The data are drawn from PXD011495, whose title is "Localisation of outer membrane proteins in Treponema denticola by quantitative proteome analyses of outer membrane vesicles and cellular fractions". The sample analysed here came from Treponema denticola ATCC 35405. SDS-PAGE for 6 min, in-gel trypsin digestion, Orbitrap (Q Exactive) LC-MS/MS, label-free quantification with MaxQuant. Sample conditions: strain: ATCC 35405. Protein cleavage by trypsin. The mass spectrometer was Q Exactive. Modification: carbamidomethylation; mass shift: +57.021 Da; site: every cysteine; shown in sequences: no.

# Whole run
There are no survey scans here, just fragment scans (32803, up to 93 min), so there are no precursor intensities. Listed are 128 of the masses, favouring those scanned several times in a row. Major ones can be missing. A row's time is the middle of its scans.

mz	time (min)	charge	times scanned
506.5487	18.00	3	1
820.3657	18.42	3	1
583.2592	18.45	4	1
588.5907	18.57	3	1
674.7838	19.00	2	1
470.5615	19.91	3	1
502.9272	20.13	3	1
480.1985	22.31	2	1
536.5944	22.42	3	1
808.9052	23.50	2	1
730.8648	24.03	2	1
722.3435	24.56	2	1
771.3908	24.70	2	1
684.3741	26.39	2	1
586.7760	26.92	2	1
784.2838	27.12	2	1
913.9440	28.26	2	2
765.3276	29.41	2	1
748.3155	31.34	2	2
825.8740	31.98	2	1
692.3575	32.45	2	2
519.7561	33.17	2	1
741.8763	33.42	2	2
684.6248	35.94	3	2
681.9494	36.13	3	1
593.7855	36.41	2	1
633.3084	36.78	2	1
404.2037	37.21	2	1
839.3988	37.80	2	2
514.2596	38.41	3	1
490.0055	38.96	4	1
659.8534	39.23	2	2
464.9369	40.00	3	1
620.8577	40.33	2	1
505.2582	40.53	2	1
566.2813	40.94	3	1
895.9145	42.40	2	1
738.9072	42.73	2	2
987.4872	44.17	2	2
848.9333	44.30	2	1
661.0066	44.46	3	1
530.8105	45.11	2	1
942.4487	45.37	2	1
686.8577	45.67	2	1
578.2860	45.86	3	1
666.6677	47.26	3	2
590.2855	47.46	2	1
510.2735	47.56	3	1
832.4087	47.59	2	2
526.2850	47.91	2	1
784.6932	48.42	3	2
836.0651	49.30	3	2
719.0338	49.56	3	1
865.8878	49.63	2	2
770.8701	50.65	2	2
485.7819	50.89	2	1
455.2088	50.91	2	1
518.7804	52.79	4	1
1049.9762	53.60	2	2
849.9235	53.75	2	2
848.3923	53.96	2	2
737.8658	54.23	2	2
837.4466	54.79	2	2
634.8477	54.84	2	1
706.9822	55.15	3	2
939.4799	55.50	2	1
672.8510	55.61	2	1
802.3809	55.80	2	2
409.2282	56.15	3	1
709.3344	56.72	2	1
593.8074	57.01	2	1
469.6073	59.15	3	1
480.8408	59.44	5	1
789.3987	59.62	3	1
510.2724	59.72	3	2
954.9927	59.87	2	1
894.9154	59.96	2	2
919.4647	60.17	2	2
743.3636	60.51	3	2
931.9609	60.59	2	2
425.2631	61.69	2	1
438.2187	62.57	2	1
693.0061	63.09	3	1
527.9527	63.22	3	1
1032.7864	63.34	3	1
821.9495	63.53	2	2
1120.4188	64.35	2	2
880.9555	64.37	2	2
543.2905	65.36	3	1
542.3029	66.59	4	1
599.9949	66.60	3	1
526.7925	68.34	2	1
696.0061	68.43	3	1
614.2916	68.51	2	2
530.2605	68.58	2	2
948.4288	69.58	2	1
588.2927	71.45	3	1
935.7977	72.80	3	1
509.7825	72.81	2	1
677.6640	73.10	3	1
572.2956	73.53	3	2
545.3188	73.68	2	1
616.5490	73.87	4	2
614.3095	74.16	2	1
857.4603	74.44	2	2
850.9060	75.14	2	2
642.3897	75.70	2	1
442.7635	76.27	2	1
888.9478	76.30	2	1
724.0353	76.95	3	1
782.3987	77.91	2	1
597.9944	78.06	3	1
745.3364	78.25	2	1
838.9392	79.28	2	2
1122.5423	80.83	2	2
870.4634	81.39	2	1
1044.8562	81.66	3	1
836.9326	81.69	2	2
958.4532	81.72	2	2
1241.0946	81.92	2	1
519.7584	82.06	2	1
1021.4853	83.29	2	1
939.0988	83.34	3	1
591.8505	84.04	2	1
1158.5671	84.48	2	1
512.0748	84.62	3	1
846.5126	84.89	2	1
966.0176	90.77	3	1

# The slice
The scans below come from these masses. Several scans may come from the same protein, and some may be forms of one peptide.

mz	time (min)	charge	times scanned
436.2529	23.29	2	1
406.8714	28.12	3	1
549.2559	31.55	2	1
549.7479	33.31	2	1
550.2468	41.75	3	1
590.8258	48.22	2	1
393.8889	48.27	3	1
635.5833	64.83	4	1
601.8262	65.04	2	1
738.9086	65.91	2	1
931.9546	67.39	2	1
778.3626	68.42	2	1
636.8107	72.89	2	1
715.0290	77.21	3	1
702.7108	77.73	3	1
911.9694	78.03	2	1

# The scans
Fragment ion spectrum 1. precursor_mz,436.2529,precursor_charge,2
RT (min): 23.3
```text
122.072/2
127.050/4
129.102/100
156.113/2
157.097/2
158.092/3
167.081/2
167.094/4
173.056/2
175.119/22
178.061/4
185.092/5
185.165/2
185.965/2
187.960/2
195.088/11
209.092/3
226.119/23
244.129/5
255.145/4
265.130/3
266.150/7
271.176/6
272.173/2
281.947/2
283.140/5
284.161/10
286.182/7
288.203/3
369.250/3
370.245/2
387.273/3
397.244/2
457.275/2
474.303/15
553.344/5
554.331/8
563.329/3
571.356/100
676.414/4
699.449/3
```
Identified fragments: y1 +R (175.119) | y2 +I (288.203) | y3 +V (387.273) | y4 +S (474.303) | y5 +P (571.356) | y5^2 (286.182) | y6 +K (699.449) | b2 +GD (173.056) | y1-NH3 (158.092) | y2-NH3 (271.176) | y3-NH3 (370.245) | y4-NH3 (457.275) | y5-H2O (553.344) | y5-NH3 (554.331) | b3-H2O (283.140) | PS-CO internal (157.097) | PS-H2O internal (167.081) | PS internal (185.092) | DK internal (244.129) | PSV-H2O internal (266.150) | PSV internal (284.161) | PSVI internal (397.244)
Leading candidate: GDKPSVIR, very high, 99%

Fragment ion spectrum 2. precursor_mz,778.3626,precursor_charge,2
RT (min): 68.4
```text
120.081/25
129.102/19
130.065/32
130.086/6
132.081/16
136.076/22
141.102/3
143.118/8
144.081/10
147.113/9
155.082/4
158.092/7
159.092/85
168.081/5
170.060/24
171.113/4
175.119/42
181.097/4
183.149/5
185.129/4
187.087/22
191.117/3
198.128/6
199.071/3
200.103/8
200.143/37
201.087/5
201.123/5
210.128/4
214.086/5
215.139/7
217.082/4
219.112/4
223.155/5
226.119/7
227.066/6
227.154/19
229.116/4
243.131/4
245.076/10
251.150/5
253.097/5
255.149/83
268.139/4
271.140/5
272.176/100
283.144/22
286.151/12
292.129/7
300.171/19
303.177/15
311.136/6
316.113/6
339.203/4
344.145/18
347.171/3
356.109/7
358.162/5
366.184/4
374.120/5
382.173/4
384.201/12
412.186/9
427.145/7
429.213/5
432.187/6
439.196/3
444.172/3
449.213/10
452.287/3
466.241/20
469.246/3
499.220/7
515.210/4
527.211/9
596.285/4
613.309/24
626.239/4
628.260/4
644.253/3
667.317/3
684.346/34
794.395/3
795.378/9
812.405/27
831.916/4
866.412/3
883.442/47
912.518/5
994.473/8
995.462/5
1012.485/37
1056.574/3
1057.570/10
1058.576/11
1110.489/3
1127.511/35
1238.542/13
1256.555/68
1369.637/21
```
Identified fragments: y1 +R (175.119) | y2 +Q (303.177) | y3 +Y (466.241) | y4 +F (613.309) | y5 +A (684.346) | y6 +Q (812.405) | y7 +A (883.442) | y8 +E (1012.485) | y9 +D (1127.511) | y10 +E (1256.555) | y11 +L (1369.637) | b2 +WL (300.171) | b3 +E (429.213) | y1-NH3 (158.092) | y2-NH3 (286.151) | y3-NH3 (449.213) | y4-NH3 (596.285) | y5-NH3 (667.317) | y6-NH3 (795.378) | y7-NH3 (866.412) | y8-H2O (994.473) | y8-NH3 (995.462) | y9-NH3 (1110.489) | y10-H2O (1238.542) | a2 (272.176) | AF-CO internal (191.117) | AQ internal (200.103) | EA internal (201.087) | ED-CO internal (217.082) | AF internal (219.112) | ED-H2O internal (227.066) | ED internal (245.076) | AQA internal (271.140) | YQ internal (292.129) | DEA internal (316.113) | QAF internal (347.171) | EDE-H2O internal (356.109) | LED internal (358.162) | EDE internal (374.120) | AFY internal (382.173) | FYQ internal (439.196) | DEAQ internal (444.172) | immonium F (120.081) | immonium Y (136.076) | immonium W (159.092)
Leading candidate: WLEDEAQAFYQR, very high, 99%

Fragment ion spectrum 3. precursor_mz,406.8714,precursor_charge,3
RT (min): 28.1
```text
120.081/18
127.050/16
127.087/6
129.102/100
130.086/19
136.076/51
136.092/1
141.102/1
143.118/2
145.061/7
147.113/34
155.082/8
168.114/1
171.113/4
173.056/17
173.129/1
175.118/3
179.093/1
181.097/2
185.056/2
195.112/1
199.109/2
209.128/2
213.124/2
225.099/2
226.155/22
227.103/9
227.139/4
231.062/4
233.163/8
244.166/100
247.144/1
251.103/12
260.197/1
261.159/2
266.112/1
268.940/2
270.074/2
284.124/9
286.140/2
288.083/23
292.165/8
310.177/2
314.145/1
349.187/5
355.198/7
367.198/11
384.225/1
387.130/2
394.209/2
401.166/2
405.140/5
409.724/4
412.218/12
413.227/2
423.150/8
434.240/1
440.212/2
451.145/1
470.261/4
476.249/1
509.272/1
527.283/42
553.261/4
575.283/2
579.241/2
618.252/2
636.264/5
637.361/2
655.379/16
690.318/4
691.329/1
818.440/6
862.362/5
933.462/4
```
Identified fragments: y1 +K (147.113) | y2 +P (244.166) | y4 +PE (470.261) | y5 +G (527.283) | y6 +K (655.379) | y7 +Y (818.440) | y7^2 (409.724) | y8 +D (933.462) | y10^2 +GD (553.261) | b2 +IG (171.113) | b3 +D (286.140) | b4 +D (401.166) | y1-H2O (129.102) | y1-NH3 (130.086) | y2-H2O (226.155) | y2-NH3 (227.139) | y3-H2O (355.198) | y5-H2O (509.272) | y6-H2O (637.361) | a2 (143.118) | GP-CO internal (127.087) | GD-CO internal (145.061) | GP internal (155.082) | GD internal (173.056) | PE-CO internal (199.109) | PE internal (227.103) | DD internal (231.062) | GPE-H2O internal (266.112) | GPE internal (284.124) | GDD internal (288.083) | YK internal (292.165) | YKG internal (349.187) | KGPE internal (412.218) | GDDY internal (451.145) | immonium Y (136.076)
Leading candidate: IGDDYKGPEPK, very high, 99%

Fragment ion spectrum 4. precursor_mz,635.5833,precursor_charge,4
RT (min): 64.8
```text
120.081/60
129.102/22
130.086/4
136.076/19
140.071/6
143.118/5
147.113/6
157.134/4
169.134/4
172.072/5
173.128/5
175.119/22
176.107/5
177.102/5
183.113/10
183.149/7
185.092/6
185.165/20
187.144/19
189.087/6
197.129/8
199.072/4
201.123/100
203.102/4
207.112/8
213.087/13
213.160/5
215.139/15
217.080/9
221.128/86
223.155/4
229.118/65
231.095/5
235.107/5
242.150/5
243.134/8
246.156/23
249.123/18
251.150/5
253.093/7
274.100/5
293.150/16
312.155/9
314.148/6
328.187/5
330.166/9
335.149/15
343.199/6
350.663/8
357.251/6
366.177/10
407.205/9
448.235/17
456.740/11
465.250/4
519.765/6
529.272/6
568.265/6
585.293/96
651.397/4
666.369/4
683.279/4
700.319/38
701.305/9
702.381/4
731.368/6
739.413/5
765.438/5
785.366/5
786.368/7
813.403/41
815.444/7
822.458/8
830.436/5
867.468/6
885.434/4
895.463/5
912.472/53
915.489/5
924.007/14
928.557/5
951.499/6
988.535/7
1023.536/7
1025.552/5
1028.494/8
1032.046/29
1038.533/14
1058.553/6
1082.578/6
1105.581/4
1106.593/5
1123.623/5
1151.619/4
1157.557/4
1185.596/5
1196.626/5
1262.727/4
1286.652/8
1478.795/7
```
Identified fragments: y1 +R (175.119) | y2 +C (335.149) | y3 +I (448.235) | y4 +H (585.293) | y4^2 (293.150) | y5 +D (700.319) | y5^2 (350.663) | y6 +I (813.403) | y6^2 (407.205) | y7 +V (912.472) | y7^2 (456.740) | y8 +I (1025.552) | y9 +G (1082.578) | y10 +N (1196.626) | y16^2 (924.007) | y17^2 +E (988.535) | y18^2 +S (1032.046) | y19^2 +F (1105.581) | b2 +VE (229.118) | b3 +T (330.166) | y4-NH3 (568.265) | y16-NH3^2 (915.489) | y18-NH3^2 (1023.536) | b3-H2O (312.155) | a2 (201.123) | NG internal (172.072) | IV-CO internal (185.165) | SE-CO internal (189.087) | SE-H2O internal (199.072) | FS-CO internal (207.112) | IV internal (213.160) | SE internal (217.080) | TF-CO internal (221.128) | HI-CO internal (223.155) | FS internal (235.107) | IQ internal (242.150) | TF internal (249.123) | HI internal (251.150) | DH internal (253.093) | VID internal (328.187) | IDH internal (366.177) | immonium F (120.081)
Leading candidate: VETFSEGVRPIQNGIVIDHICR, very high, 99%

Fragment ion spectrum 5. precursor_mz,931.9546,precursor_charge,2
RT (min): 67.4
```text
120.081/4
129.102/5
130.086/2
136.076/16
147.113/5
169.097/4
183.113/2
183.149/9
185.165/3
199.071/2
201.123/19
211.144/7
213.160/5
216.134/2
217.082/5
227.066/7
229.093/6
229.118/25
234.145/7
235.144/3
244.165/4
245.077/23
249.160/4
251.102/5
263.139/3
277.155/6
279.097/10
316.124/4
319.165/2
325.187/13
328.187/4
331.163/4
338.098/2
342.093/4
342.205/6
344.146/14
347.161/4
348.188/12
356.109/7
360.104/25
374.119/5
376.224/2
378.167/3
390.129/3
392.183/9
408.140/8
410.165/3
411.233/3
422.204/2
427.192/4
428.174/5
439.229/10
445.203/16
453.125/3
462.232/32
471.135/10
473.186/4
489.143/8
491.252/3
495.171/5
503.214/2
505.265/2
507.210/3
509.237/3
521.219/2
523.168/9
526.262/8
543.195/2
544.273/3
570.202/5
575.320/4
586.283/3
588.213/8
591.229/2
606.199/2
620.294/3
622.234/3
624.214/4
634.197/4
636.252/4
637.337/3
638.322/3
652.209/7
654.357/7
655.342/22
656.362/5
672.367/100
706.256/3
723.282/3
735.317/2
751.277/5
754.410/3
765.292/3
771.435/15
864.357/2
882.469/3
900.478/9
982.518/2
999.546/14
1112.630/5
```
Identified fragments: y1 +K (147.113) | y2 +S (234.145) | y3 +N (348.188) | y4 +N (462.232) | y5 +I (575.320) | y6 +P (672.367) | y7 +V (771.435) | y8 +E (900.478) | y9 +V (999.546) | y10 +I (1112.630) | b2 +VE (229.118) | b3 +D (344.146) | b4 +E (473.186) | b5 +D (588.213) | b6 +Y (751.277) | b7 +I (864.357) | y1-H2O (129.102) | y1-NH3 (130.086) | y2-H2O (216.134) | y3-NH3 (331.163) | y4-NH3 (445.203) | y6-H2O (654.357) | y6-NH3 (655.342) | y7-NH3 (754.410) | y8-H2O (882.469) | y9-NH3 (982.518) | b5-H2O (570.202) | a2 (201.123) | a6 (723.282) | PI-CO internal (183.149) | IV-CO internal (185.165) | PI internal (211.144) | IV internal (213.160) | ED-CO internal (217.082) | ED-H2O internal (227.066) | NN internal (229.093) | ED internal (245.077) | YI-CO internal (249.160) | DY-CO internal (251.102) | YI internal (277.155) | DY internal (279.097) | NNS internal (316.124) | PIN internal (325.187) | VEV internal (328.187) | DED-H2O internal (342.093) | IVE internal (342.205) | EDE-H2O internal (356.109) | DED internal (360.104) | EDE internal (374.119) | YIV internal (376.224) | EDY-H2O internal (390.129) | DYI internal (392.183) | EDY internal (408.140) | PINN internal (439.229) | EDED internal (489.143) | DYIV internal (491.252) | YIVE internal (505.265) | DEDY internal (523.168) | PINNS internal (526.262) | immonium Y (136.076)
Leading candidate: VEDEDYIVEVPINNSK, very high, 99%

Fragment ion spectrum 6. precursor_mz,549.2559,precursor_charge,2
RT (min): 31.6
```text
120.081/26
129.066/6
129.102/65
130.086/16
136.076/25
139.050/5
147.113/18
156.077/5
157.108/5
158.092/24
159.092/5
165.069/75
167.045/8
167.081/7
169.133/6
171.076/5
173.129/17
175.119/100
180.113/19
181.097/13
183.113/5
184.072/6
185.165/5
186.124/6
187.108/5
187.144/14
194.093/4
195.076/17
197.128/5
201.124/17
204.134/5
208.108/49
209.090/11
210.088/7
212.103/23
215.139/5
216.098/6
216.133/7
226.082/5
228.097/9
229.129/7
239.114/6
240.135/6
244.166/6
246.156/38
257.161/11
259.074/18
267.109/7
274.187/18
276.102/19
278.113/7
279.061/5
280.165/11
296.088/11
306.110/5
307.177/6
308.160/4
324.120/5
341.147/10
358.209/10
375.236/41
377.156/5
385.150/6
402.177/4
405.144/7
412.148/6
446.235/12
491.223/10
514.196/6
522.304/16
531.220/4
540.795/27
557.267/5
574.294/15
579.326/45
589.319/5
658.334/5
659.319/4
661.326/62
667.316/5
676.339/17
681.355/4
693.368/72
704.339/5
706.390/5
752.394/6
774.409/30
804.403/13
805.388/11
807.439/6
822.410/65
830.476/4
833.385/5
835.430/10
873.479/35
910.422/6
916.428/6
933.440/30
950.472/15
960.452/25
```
Identified fragments: y1 +R (175.119) | y2 +V (274.187) | y3 +T (375.236) | y4 +F (522.304) | y5 +G (579.326) | y6 +N (693.368) | y7 +E (822.410) | y8 +Q (950.472) | b2 +M(+15.99)Q (276.102) | b3 +E (405.144) | y1-H2O (157.108) | y1-NH3 (158.092) | y2-NH3 (257.161) | y3-NH3 (358.209) | y6-NH3 (676.339) | y7-H2O (804.403) | y7-NH3 (805.388) | y8-NH3 (933.440) | b2-CH4SO (212.103) | b2-NH3 (259.074) | b3-CH4SO (341.147) | immonium F (120.081)
Leading candidate: M(+15.99)QENGFTVR, very high, 99%
Likely co-fragmented peptide: QPVLSQAEAR (2+, m/z 549.80): y2 (246.156) | y4 (446.235) | y5 (574.294) | y6 (661.326) | y7 (774.409) | y8 (873.479)

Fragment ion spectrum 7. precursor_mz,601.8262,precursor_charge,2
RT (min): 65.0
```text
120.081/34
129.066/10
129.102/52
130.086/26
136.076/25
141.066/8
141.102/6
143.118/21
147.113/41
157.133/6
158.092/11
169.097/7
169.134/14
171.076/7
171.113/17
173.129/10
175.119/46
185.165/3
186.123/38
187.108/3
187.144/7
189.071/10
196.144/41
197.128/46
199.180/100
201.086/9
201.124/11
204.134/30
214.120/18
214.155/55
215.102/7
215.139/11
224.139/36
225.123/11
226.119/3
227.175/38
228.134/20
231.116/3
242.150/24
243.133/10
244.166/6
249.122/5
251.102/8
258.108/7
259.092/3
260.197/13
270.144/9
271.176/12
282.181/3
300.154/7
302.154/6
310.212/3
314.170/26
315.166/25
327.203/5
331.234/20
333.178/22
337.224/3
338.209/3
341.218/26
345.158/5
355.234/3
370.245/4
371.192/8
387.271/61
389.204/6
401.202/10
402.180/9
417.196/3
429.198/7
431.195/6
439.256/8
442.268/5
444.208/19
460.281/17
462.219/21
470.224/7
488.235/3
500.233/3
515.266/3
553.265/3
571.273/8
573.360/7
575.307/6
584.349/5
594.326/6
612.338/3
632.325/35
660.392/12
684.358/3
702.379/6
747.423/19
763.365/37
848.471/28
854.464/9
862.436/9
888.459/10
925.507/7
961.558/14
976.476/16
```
Identified fragments: y1 +K (147.113) | y2 +G (204.134) | y3 +E (333.178) | y4 +E (462.219) | y5 +L (575.307) | y6 +G (632.325) | y7 +M (763.365) | y8 +V (862.436) | y9 +N (976.476) | b2 +II (227.175) | b3 +N (341.218) | y1-H2O (129.102) | y1-NH3 (130.086) | y2-H2O (186.123) | y2-NH3 (187.108) | y3-H2O (315.166) | y4-H2O (444.208) | a2 (199.180) | GLE internal (300.154) | MGL internal (302.154) | INV internal (327.203) | NVM internal (345.158) | NVMG internal (402.180) | GLEE internal (429.198) | MGLE internal (431.195)
Leading candidate: IINVMGLEEGK, very high, 99%

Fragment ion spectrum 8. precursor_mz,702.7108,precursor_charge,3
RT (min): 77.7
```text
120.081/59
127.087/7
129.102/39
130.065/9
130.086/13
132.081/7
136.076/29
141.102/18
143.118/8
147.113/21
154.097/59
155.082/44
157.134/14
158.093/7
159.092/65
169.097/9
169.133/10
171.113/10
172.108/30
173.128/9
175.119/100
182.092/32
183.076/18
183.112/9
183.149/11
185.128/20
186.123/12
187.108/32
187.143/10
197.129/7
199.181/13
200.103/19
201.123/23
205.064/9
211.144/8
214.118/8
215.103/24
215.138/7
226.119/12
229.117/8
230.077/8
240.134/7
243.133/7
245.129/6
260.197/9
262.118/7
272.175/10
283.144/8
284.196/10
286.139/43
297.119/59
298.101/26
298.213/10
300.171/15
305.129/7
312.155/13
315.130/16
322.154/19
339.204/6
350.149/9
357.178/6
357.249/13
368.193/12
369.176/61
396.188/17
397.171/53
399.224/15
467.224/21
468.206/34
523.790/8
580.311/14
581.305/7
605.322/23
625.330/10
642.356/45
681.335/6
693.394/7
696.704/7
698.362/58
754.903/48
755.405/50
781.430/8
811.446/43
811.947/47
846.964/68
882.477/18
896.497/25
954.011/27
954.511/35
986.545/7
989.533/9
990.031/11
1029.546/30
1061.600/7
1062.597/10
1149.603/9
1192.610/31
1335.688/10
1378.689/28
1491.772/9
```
Identified fragments: y1 +R (175.119) | y5 (642.356) | y8^2 +FTR (523.790) | y9^2 +Y (605.322) | y10^2 +W (698.362) | y11^2 +I (754.903) | y12^2 +L (811.446) | y13^2 +A (846.964) | y14^2 +V (896.497) | y15^2 +D (954.011) | y16^2 +A (989.533) | b2 +QA (200.103) | b3 +D (315.130) | y1-NH3 (158.093) | y5-NH3 (625.330) | y6-NH3 (781.430) | y7-NH3 (882.477) | y8-NH3 (1029.546) | y9-NH3 (1192.610) | y10-NH3 (1378.689) | y11-NH3 (1491.772) | b2-H2O (182.092) | b2-NH3 (183.076) | b3-H2O (297.119) | b3-NH3 (298.101) | b4-H2O (396.188) | b4-NH3 (397.171) | b5-H2O (467.224) | b5-NH3 (468.206) | b6-H2O (580.311) | b7-H2O (693.394) | a2 (172.108) | precursor-H2O^3 (696.704) | VA-CO internal (143.118) | AL-CO internal (157.134) | VA internal (171.113) | AL internal (185.128) | DV-CO internal (187.108) | DV internal (215.103) | LE-CO internal (215.138) | PQ internal (226.119) | LE internal (243.133) | IW-CO internal (272.175) | VAL internal (284.196) | ADV internal (286.139) | ALI internal (298.213) | IW internal (300.171) | WY-CO internal (322.154) | PQL internal (339.204) | WY internal (350.149) | ADVA internal (357.178) | DVAL internal (399.224) | immonium F (120.081) | immonium Y (136.076) | immonium W (159.092) | y11^2 iso1 (755.405) | y12^2 iso1 (811.947) | y15^2 iso1 (954.511) | y16^2 iso1 (990.031)
Leading candidate: QADVALIWYFTRPQLER, very high, 99%

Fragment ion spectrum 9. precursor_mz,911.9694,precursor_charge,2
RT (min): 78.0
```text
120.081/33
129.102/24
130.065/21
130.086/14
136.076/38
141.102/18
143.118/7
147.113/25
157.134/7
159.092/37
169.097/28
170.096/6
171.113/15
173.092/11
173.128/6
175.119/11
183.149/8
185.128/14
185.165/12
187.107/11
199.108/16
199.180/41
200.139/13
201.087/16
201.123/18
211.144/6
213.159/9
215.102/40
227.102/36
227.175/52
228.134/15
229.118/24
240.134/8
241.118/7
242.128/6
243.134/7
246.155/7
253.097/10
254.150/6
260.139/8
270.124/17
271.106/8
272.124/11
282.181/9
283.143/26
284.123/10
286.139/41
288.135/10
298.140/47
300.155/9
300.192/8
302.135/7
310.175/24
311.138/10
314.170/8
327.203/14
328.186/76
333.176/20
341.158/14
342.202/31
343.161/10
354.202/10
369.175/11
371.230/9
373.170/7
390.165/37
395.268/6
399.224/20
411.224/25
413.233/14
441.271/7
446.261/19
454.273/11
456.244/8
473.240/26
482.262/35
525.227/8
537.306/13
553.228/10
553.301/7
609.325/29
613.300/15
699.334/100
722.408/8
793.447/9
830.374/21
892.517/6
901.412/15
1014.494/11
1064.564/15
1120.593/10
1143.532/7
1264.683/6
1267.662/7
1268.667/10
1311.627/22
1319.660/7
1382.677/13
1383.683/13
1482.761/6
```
Identified fragments: y1 +K (147.113) | y2 +Y (310.175) | y3 +Y (473.240) | y5 +PE (699.334) | y6 +M (830.374) | y7 +A (901.412) | y8 +L (1014.494) | y9 +E (1143.532) | y11 +PA (1311.627) | y12 +A (1382.677) | b2 +VD (215.102) | b3 +L (328.186) | b4 +I (441.271) | y1-H2O (129.102) | y1-NH3 (130.086) | a2 (187.107) | a3 (300.192) | APA internal (240.134) | IAP internal (282.181) | PAE internal (298.140) | AEL internal (314.170) | DLI internal (342.202) | APAE internal (369.175) | PEY internal (390.165) | LIAP internal (395.268) | PAEL internal (411.224) | PAELA internal (482.262) | PEYY internal (553.228) | PAELAM internal (613.300) | immonium Y (136.076) | y12 iso1 (1383.683)
Leading candidate: VDLIAPAELAMPEYYK, very high, 99%

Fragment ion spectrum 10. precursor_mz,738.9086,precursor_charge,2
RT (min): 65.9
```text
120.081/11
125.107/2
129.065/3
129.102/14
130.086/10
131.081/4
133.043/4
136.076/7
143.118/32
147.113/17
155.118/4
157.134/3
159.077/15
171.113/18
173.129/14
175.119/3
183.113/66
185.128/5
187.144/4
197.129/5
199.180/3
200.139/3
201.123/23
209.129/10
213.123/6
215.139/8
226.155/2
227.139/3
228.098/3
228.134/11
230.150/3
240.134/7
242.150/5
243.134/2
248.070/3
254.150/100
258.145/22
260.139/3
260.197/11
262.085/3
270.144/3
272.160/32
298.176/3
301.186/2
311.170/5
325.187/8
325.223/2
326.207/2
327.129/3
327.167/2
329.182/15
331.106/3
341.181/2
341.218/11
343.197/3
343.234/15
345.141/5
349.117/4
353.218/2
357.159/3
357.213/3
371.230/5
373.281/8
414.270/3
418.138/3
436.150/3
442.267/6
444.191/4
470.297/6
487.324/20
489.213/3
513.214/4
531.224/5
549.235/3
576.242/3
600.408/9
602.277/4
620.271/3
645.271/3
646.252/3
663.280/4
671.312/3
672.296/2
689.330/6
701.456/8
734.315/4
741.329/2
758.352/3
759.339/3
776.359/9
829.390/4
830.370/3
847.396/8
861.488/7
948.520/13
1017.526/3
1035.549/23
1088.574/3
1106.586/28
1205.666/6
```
Identified fragments: y1 +K (147.113) | y2 +I (260.197) | y3 +L (373.281) | y4 +N (487.324) | y5 +L (600.408) | y6 +T (701.456) | y7 +C (861.488) | y8 +S (948.520) | y9 +S (1035.549) | y10 +A (1106.586) | y11 +V (1205.666) | b2 +LS (201.123) | b3 +A (272.160) | b4 +V (371.230) | b5 +A (442.267) | b8 +SSC (776.359) | y1-H2O (129.102) | y1-NH3 (130.086) | y4-NH3 (470.297) | y10-H2O (1088.574) | b2-H2O (183.113) | b3-H2O (254.150) | b4-H2O (353.218) | b8-H2O (758.352) | a2 (173.129) | a4 (343.234) | a5 (414.270) | SA-CO internal (131.081) | AV-CO internal (143.118) | SA internal (159.077) | AV internal (171.113) | TL-CO internal (187.144) | TL-H2O internal (197.129) | LN-CO internal (200.139) | TL internal (215.139) | LN internal (228.134) | SAV-H2O internal (240.134) | AVA internal (242.150) | SC internal (248.070) | SAV internal (258.145) | CT internal (262.085) | TLN-H2O internal (311.170) | TLN internal (329.182) | SCT-H2O internal (331.106) | LNL internal (341.218) | SCT internal (349.117) | SSCT internal (436.150) | CTLN internal (489.213) | immonium C(cam) (133.043)
Leading candidate: LSAVASSCTLNLIK, very high, 99%

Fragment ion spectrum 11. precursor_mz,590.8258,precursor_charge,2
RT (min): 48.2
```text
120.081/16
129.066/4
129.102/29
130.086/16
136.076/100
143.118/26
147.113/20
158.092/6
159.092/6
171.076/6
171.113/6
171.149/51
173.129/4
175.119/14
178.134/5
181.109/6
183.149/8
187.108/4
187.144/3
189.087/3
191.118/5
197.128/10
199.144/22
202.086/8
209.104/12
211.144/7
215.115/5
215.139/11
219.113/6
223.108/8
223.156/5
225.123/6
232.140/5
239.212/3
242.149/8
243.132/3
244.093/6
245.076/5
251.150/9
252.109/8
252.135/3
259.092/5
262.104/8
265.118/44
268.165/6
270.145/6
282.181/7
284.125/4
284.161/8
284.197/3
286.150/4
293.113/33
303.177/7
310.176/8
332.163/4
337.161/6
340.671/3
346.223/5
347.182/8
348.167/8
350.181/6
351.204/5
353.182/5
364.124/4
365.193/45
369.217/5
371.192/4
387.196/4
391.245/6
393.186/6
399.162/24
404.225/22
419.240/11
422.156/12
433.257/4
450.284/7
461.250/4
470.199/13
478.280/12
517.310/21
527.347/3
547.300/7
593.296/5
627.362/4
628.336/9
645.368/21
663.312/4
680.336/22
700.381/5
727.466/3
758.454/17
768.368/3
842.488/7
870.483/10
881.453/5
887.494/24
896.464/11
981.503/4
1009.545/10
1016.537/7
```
Identified fragments: y1 +K (147.113) | y2 +Y (310.176) | y5 +PGE (593.296) | y7 +FR (896.464) | y8 +I (1009.545) | b2 +GI (171.113) | b3 +I (284.197) | b8 (870.483) | y1-H2O (129.102) | y1-NH3 (130.086) | a2 (143.118) | a8 (842.488) | PGE internal (284.125) | immonium F (120.081) | immonium Y (136.076)
Leading candidate: GIIFRPGEYK picked at isotope +1, very low, 30%

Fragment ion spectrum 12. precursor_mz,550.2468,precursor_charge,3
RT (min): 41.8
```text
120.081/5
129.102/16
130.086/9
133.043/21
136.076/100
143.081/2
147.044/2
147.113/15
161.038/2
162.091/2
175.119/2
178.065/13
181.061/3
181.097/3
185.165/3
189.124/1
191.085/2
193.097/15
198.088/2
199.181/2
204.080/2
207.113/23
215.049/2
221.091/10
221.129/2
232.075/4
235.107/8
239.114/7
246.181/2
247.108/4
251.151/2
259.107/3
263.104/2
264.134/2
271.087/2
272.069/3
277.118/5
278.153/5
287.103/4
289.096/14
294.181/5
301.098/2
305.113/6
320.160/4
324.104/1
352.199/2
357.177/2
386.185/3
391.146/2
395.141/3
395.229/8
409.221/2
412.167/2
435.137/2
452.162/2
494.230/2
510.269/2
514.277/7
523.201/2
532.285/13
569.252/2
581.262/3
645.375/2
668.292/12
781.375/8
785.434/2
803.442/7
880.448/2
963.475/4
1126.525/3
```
Identified fragments: y1 +K (147.113) | y2 +F (294.181) | y3 +T (395.229) | y4 +H (532.285) | y5 +I (645.375) | y7 +GT (803.442) | y8 +C (963.475) | y9 +Y (1126.525) | b2 +YA (235.107) | b3 +C (395.141) | b4 +Q (523.201) | y1-H2O (129.102) | y1-NH3 (130.086) | y4-H2O (514.277) | y7-H2O (785.434) | a2 (207.113) | AC-CO internal (204.080) | AC internal (232.075) | HT internal (239.114) | IH internal (251.151) | CQ internal (289.096) | YC internal (324.104) | TIH internal (352.199) | HTF internal (386.185) | GTIH internal (409.221) | CQY internal (452.162) | immonium F (120.081) | immonium C(cam) (133.043) | immonium Y (136.076)
Leading candidate: YACQYCGTIHTFK, very high, 99%
Likely co-fragmented peptide: GYVISSSEMK (2+, m/z 550.77): b2 (221.091) | y2 (278.153) | b3 (320.160) | y4 (494.230) | y5 (581.262) | y6 (668.292) | y7 (781.375) | y8 (880.448)

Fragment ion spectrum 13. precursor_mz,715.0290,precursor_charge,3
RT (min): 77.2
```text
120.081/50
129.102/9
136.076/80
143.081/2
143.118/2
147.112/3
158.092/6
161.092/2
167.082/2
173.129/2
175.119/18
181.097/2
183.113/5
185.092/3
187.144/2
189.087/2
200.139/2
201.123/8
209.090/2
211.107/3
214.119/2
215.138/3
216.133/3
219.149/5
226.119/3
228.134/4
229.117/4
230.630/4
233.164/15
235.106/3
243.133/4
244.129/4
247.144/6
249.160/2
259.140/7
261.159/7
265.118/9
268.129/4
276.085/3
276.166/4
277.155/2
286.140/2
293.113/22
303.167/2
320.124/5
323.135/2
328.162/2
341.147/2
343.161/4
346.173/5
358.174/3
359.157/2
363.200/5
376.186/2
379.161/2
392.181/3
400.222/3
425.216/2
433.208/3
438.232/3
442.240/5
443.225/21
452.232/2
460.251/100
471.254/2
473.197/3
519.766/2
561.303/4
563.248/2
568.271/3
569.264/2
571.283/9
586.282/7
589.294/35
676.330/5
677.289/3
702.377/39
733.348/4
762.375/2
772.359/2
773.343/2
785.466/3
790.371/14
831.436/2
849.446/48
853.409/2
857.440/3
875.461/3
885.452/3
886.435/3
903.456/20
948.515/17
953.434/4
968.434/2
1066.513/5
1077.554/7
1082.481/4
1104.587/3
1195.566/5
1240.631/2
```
Identified fragments: y1 +R (175.119) | y2 +T (276.166) | y3 +S (363.200) | y4 +P (460.251) | y4^2 (230.630) | y5 +E (589.294) | y6 +L (702.377) | y7 +F (849.446) | y8 +V (948.515) | y9 +E (1077.554) | y10 +Y (1240.631) | b2 +IN (228.134) | b3 +D (343.161) | b4 +K (471.254) | b5 +D (586.282) | b6 +F (733.348) | b7 +G (790.371) | b8 +I (903.456) | b8^2 (452.232) | b9 +Y (1066.513) | b10 +E (1195.566) | y1-NH3 (158.092) | y2-NH3 (259.140) | y3-NH3 (346.173) | y4-H2O (442.240) | y4-NH3 (443.225) | y5-H2O (571.283) | y7-H2O (831.436) | b2-NH3 (211.107) | b5-H2O (568.271) | b6-H2O^2 (358.174) | b7-H2O (772.359) | b7-NH3 (773.343) | b8-H2O (885.452) | b8-NH3 (886.435) | a2 (200.139) | a7 (762.375) | a8 (875.461) | ST-CO internal (161.092) | PS-H2O internal (167.082) | PS internal (185.092) | ST internal (189.087) | EV-CO internal (201.123) | LE-CO internal (215.138) | DK-CO internal (216.133) | VF-CO internal (219.149) | EV internal (229.117) | FL-CO internal (233.164) | LE internal (243.133) | DK internal (244.129) | VF internal (247.144) | IY-CO internal (249.160) | FL internal (261.159) | YE-CO internal (265.118) | PST-H2O internal (268.129) | IY internal (277.155) | PST internal (286.140) | YE internal (293.113) | DFG internal (320.124) | DKD internal (359.157) | EVF internal (376.186) | YEV internal (392.181) | DFGI internal (433.208) | NDKD internal (473.197) | immonium F (120.081) | immonium Y (136.076)
Leading candidate: INDKDFGIYEVFLEPSTR, very high, 99%

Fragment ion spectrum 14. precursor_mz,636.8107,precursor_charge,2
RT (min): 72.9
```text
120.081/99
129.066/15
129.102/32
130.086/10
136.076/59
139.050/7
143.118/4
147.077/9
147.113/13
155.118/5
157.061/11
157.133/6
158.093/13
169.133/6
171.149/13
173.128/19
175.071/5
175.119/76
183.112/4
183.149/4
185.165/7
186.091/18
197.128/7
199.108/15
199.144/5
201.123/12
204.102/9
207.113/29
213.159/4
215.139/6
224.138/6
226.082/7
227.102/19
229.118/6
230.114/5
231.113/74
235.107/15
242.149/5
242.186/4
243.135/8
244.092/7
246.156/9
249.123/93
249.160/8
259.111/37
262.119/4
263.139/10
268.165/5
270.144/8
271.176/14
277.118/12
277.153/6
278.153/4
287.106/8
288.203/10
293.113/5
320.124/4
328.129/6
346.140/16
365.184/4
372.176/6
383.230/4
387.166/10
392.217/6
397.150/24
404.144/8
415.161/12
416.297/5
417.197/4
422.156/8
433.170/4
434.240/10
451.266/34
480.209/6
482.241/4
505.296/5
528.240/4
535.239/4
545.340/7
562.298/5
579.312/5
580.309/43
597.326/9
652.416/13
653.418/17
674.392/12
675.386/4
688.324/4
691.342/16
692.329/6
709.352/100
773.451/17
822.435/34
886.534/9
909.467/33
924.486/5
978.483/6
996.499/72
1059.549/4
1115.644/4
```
Identified fragments: y1 +R (175.119) | y2 +L (288.203) | y3 +Y (451.266) | y4 +E (580.309) | y5 +E (709.352) | y6 +I (822.435) | y7 +S (909.467) | y8 +S (996.499) | b2 +EF (277.118) | y1-NH3 (158.093) | y2-NH3 (271.176) | y3-NH3 (434.240) | y4-H2O (562.298) | y5-H2O (691.342) | y5-NH3 (692.329) | y8-H2O (978.483) | b3-H2O (346.140) | b4-H2O (433.170) | a2 (249.123) | SS-CO internal (147.077) | SS-H2O internal (157.061) | SI-CO internal (173.128) | SS internal (175.071) | SI-H2O internal (183.112) | SI internal (201.123) | FS-CO internal (207.113) | IE-CO internal (215.139) | FS internal (235.107) | IE internal (243.135) | YL-CO internal (249.160) | YL internal (277.153) | EY internal (293.113) | IEE internal (372.176) | EEY-H2O internal (404.144) | SSIE internal (417.197) | EEY internal (422.156) | IEEY internal (535.239) | immonium F (120.081) | immonium Y (136.076)
Leading candidate: EFSSIEEYLR, very high, 99%

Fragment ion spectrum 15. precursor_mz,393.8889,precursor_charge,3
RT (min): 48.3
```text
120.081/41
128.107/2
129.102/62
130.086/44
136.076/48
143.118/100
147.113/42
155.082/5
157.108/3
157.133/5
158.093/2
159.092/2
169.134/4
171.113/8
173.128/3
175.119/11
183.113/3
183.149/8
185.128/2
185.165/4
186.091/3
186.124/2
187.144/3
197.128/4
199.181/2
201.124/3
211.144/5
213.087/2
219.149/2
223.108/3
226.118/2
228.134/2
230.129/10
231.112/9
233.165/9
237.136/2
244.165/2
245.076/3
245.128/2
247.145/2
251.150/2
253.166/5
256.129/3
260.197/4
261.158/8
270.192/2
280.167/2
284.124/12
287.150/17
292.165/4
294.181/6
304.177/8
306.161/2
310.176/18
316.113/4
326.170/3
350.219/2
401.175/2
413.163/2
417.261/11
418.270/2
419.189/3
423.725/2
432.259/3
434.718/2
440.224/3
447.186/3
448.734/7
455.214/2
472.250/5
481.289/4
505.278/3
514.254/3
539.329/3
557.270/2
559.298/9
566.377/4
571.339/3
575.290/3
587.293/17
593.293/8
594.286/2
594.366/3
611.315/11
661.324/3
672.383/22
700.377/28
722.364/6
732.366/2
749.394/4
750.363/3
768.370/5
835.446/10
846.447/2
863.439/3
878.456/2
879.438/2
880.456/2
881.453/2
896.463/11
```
Identified fragments: y1 +K (147.113) | y2 +Y (310.176) | y5 +PGE (593.293) | y6 +R (749.394) | y7 +F (896.463) | y7^2 (448.734) | y8^2 +I (505.278) | b2 +GI (171.113) | y1-H2O (129.102) | y1-NH3 (130.086) | y2-H2O (292.165) | y6-NH3 (732.366) | y7-H2O (878.456) | y7-NH3 (879.438) | y7-NH3^2 (440.224) | a2 (143.118) | PG internal (155.082) | IF-CO internal (233.165) | IF internal (261.158) | PGE internal (284.124) | FR internal (304.177) | IFR internal (417.261) | PGEY internal (447.186) | immonium F (120.081) | immonium Y (136.076)
Leading candidate: GIIFRPGEYK, very high, 99%

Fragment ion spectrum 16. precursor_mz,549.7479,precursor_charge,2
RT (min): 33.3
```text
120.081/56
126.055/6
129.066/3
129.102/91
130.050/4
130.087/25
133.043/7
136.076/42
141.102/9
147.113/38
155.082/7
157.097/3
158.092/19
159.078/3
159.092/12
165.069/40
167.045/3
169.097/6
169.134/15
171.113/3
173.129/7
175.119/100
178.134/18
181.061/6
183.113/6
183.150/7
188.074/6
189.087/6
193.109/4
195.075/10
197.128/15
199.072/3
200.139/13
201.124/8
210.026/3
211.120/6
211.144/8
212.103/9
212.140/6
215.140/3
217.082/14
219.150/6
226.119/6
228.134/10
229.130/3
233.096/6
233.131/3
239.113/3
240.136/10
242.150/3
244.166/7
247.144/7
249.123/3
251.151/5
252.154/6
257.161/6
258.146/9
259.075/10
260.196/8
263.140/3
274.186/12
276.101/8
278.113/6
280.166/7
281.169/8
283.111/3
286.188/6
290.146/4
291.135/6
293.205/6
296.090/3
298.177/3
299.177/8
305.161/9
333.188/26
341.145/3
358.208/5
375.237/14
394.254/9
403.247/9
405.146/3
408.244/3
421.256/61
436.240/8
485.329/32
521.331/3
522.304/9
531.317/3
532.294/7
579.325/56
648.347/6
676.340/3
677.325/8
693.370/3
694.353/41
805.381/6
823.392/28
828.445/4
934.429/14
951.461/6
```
Compared with scan 6, this peptide measures about 0.98 Da heavier. Shared peaks include scan 6's b2, b3, y1, y2, y3, y4 and y5. Moved by the same mass: that scan's y6 to 694.353, y7 to 823.392, y8 to 951.461.
Identified fragments: y1 +R (175.119) | y2 +V (274.186) | y3 +T (375.237) | y4 +F (522.304) | y5 +G (579.325) | y6 +N(+0.98) (694.353) | y7 +E (823.392) | y8 +Q (951.461) | b2 +M(+15.99)Q (276.101) | b3 +E (405.146) | y1-NH3 (158.092) | y2-NH3 (257.161) | y3-NH3 (358.208) | y6-H2O (676.340) | y6-NH3 (677.325) | y7-H2O (805.381) | y8-NH3 (934.429) | b2-CH4SO (212.103) | b2-NH3 (259.075) | b3-CH4SO (341.145) | immonium F (120.081)
Leading candidate: M(+15.99)QEN(+0.98)GFTVR, very high, 99%

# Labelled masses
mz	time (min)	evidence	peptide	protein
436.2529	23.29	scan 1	GDKPSVIR	pyrBI
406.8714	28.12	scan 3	IGDDYKGPEPK	pyrBI
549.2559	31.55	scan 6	M(+15.99)QENGFTVR	pyrBI
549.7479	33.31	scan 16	M(+15.99)QEN(+0.98)GFTVR	pyrBI
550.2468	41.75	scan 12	YACQYCGTIHTFK	pyrBI
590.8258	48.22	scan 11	GIIFRPGEYK picked at isotope +1 (only a guess)	pyrBI, if the peptide is right
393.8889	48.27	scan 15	GIIFRPGEYK	pyrBI
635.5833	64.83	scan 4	VETFSEGVRPIQNGIVIDHICR	pyrBI
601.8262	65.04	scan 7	IINVMGLEEGK	pyrBI
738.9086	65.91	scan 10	LSAVASSCTLNLIK	pyrBI
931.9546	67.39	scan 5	VEDEDYIVEVPINNSK	pyrBI
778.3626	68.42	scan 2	WLEDEAQAFYQR	pyrBI
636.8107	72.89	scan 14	EFSSIEEYLR	pyrBI
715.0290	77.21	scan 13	INDKDFGIYEVFLEPSTR	pyrBI
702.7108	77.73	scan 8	QADVALIWYFTRPQLER	pyrBI
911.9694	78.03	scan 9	VDLIAPAELAMPEYYK	pyrBI

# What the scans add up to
- Scans 1, 2, 3, 4, 5, 6, 7, 8, 9, 10, 12, 13, 14, 15 and 16: 14 peptides of Protein PyrBI (pyrBI, Q04595). These scans cover residues 48-65, 124-135, 205-220, 223-258, 337-347, 352-367, 371-400, 406-416, 433-442, 451-464 and 515-527 of its 535 residues. Scan 11 may belong here too.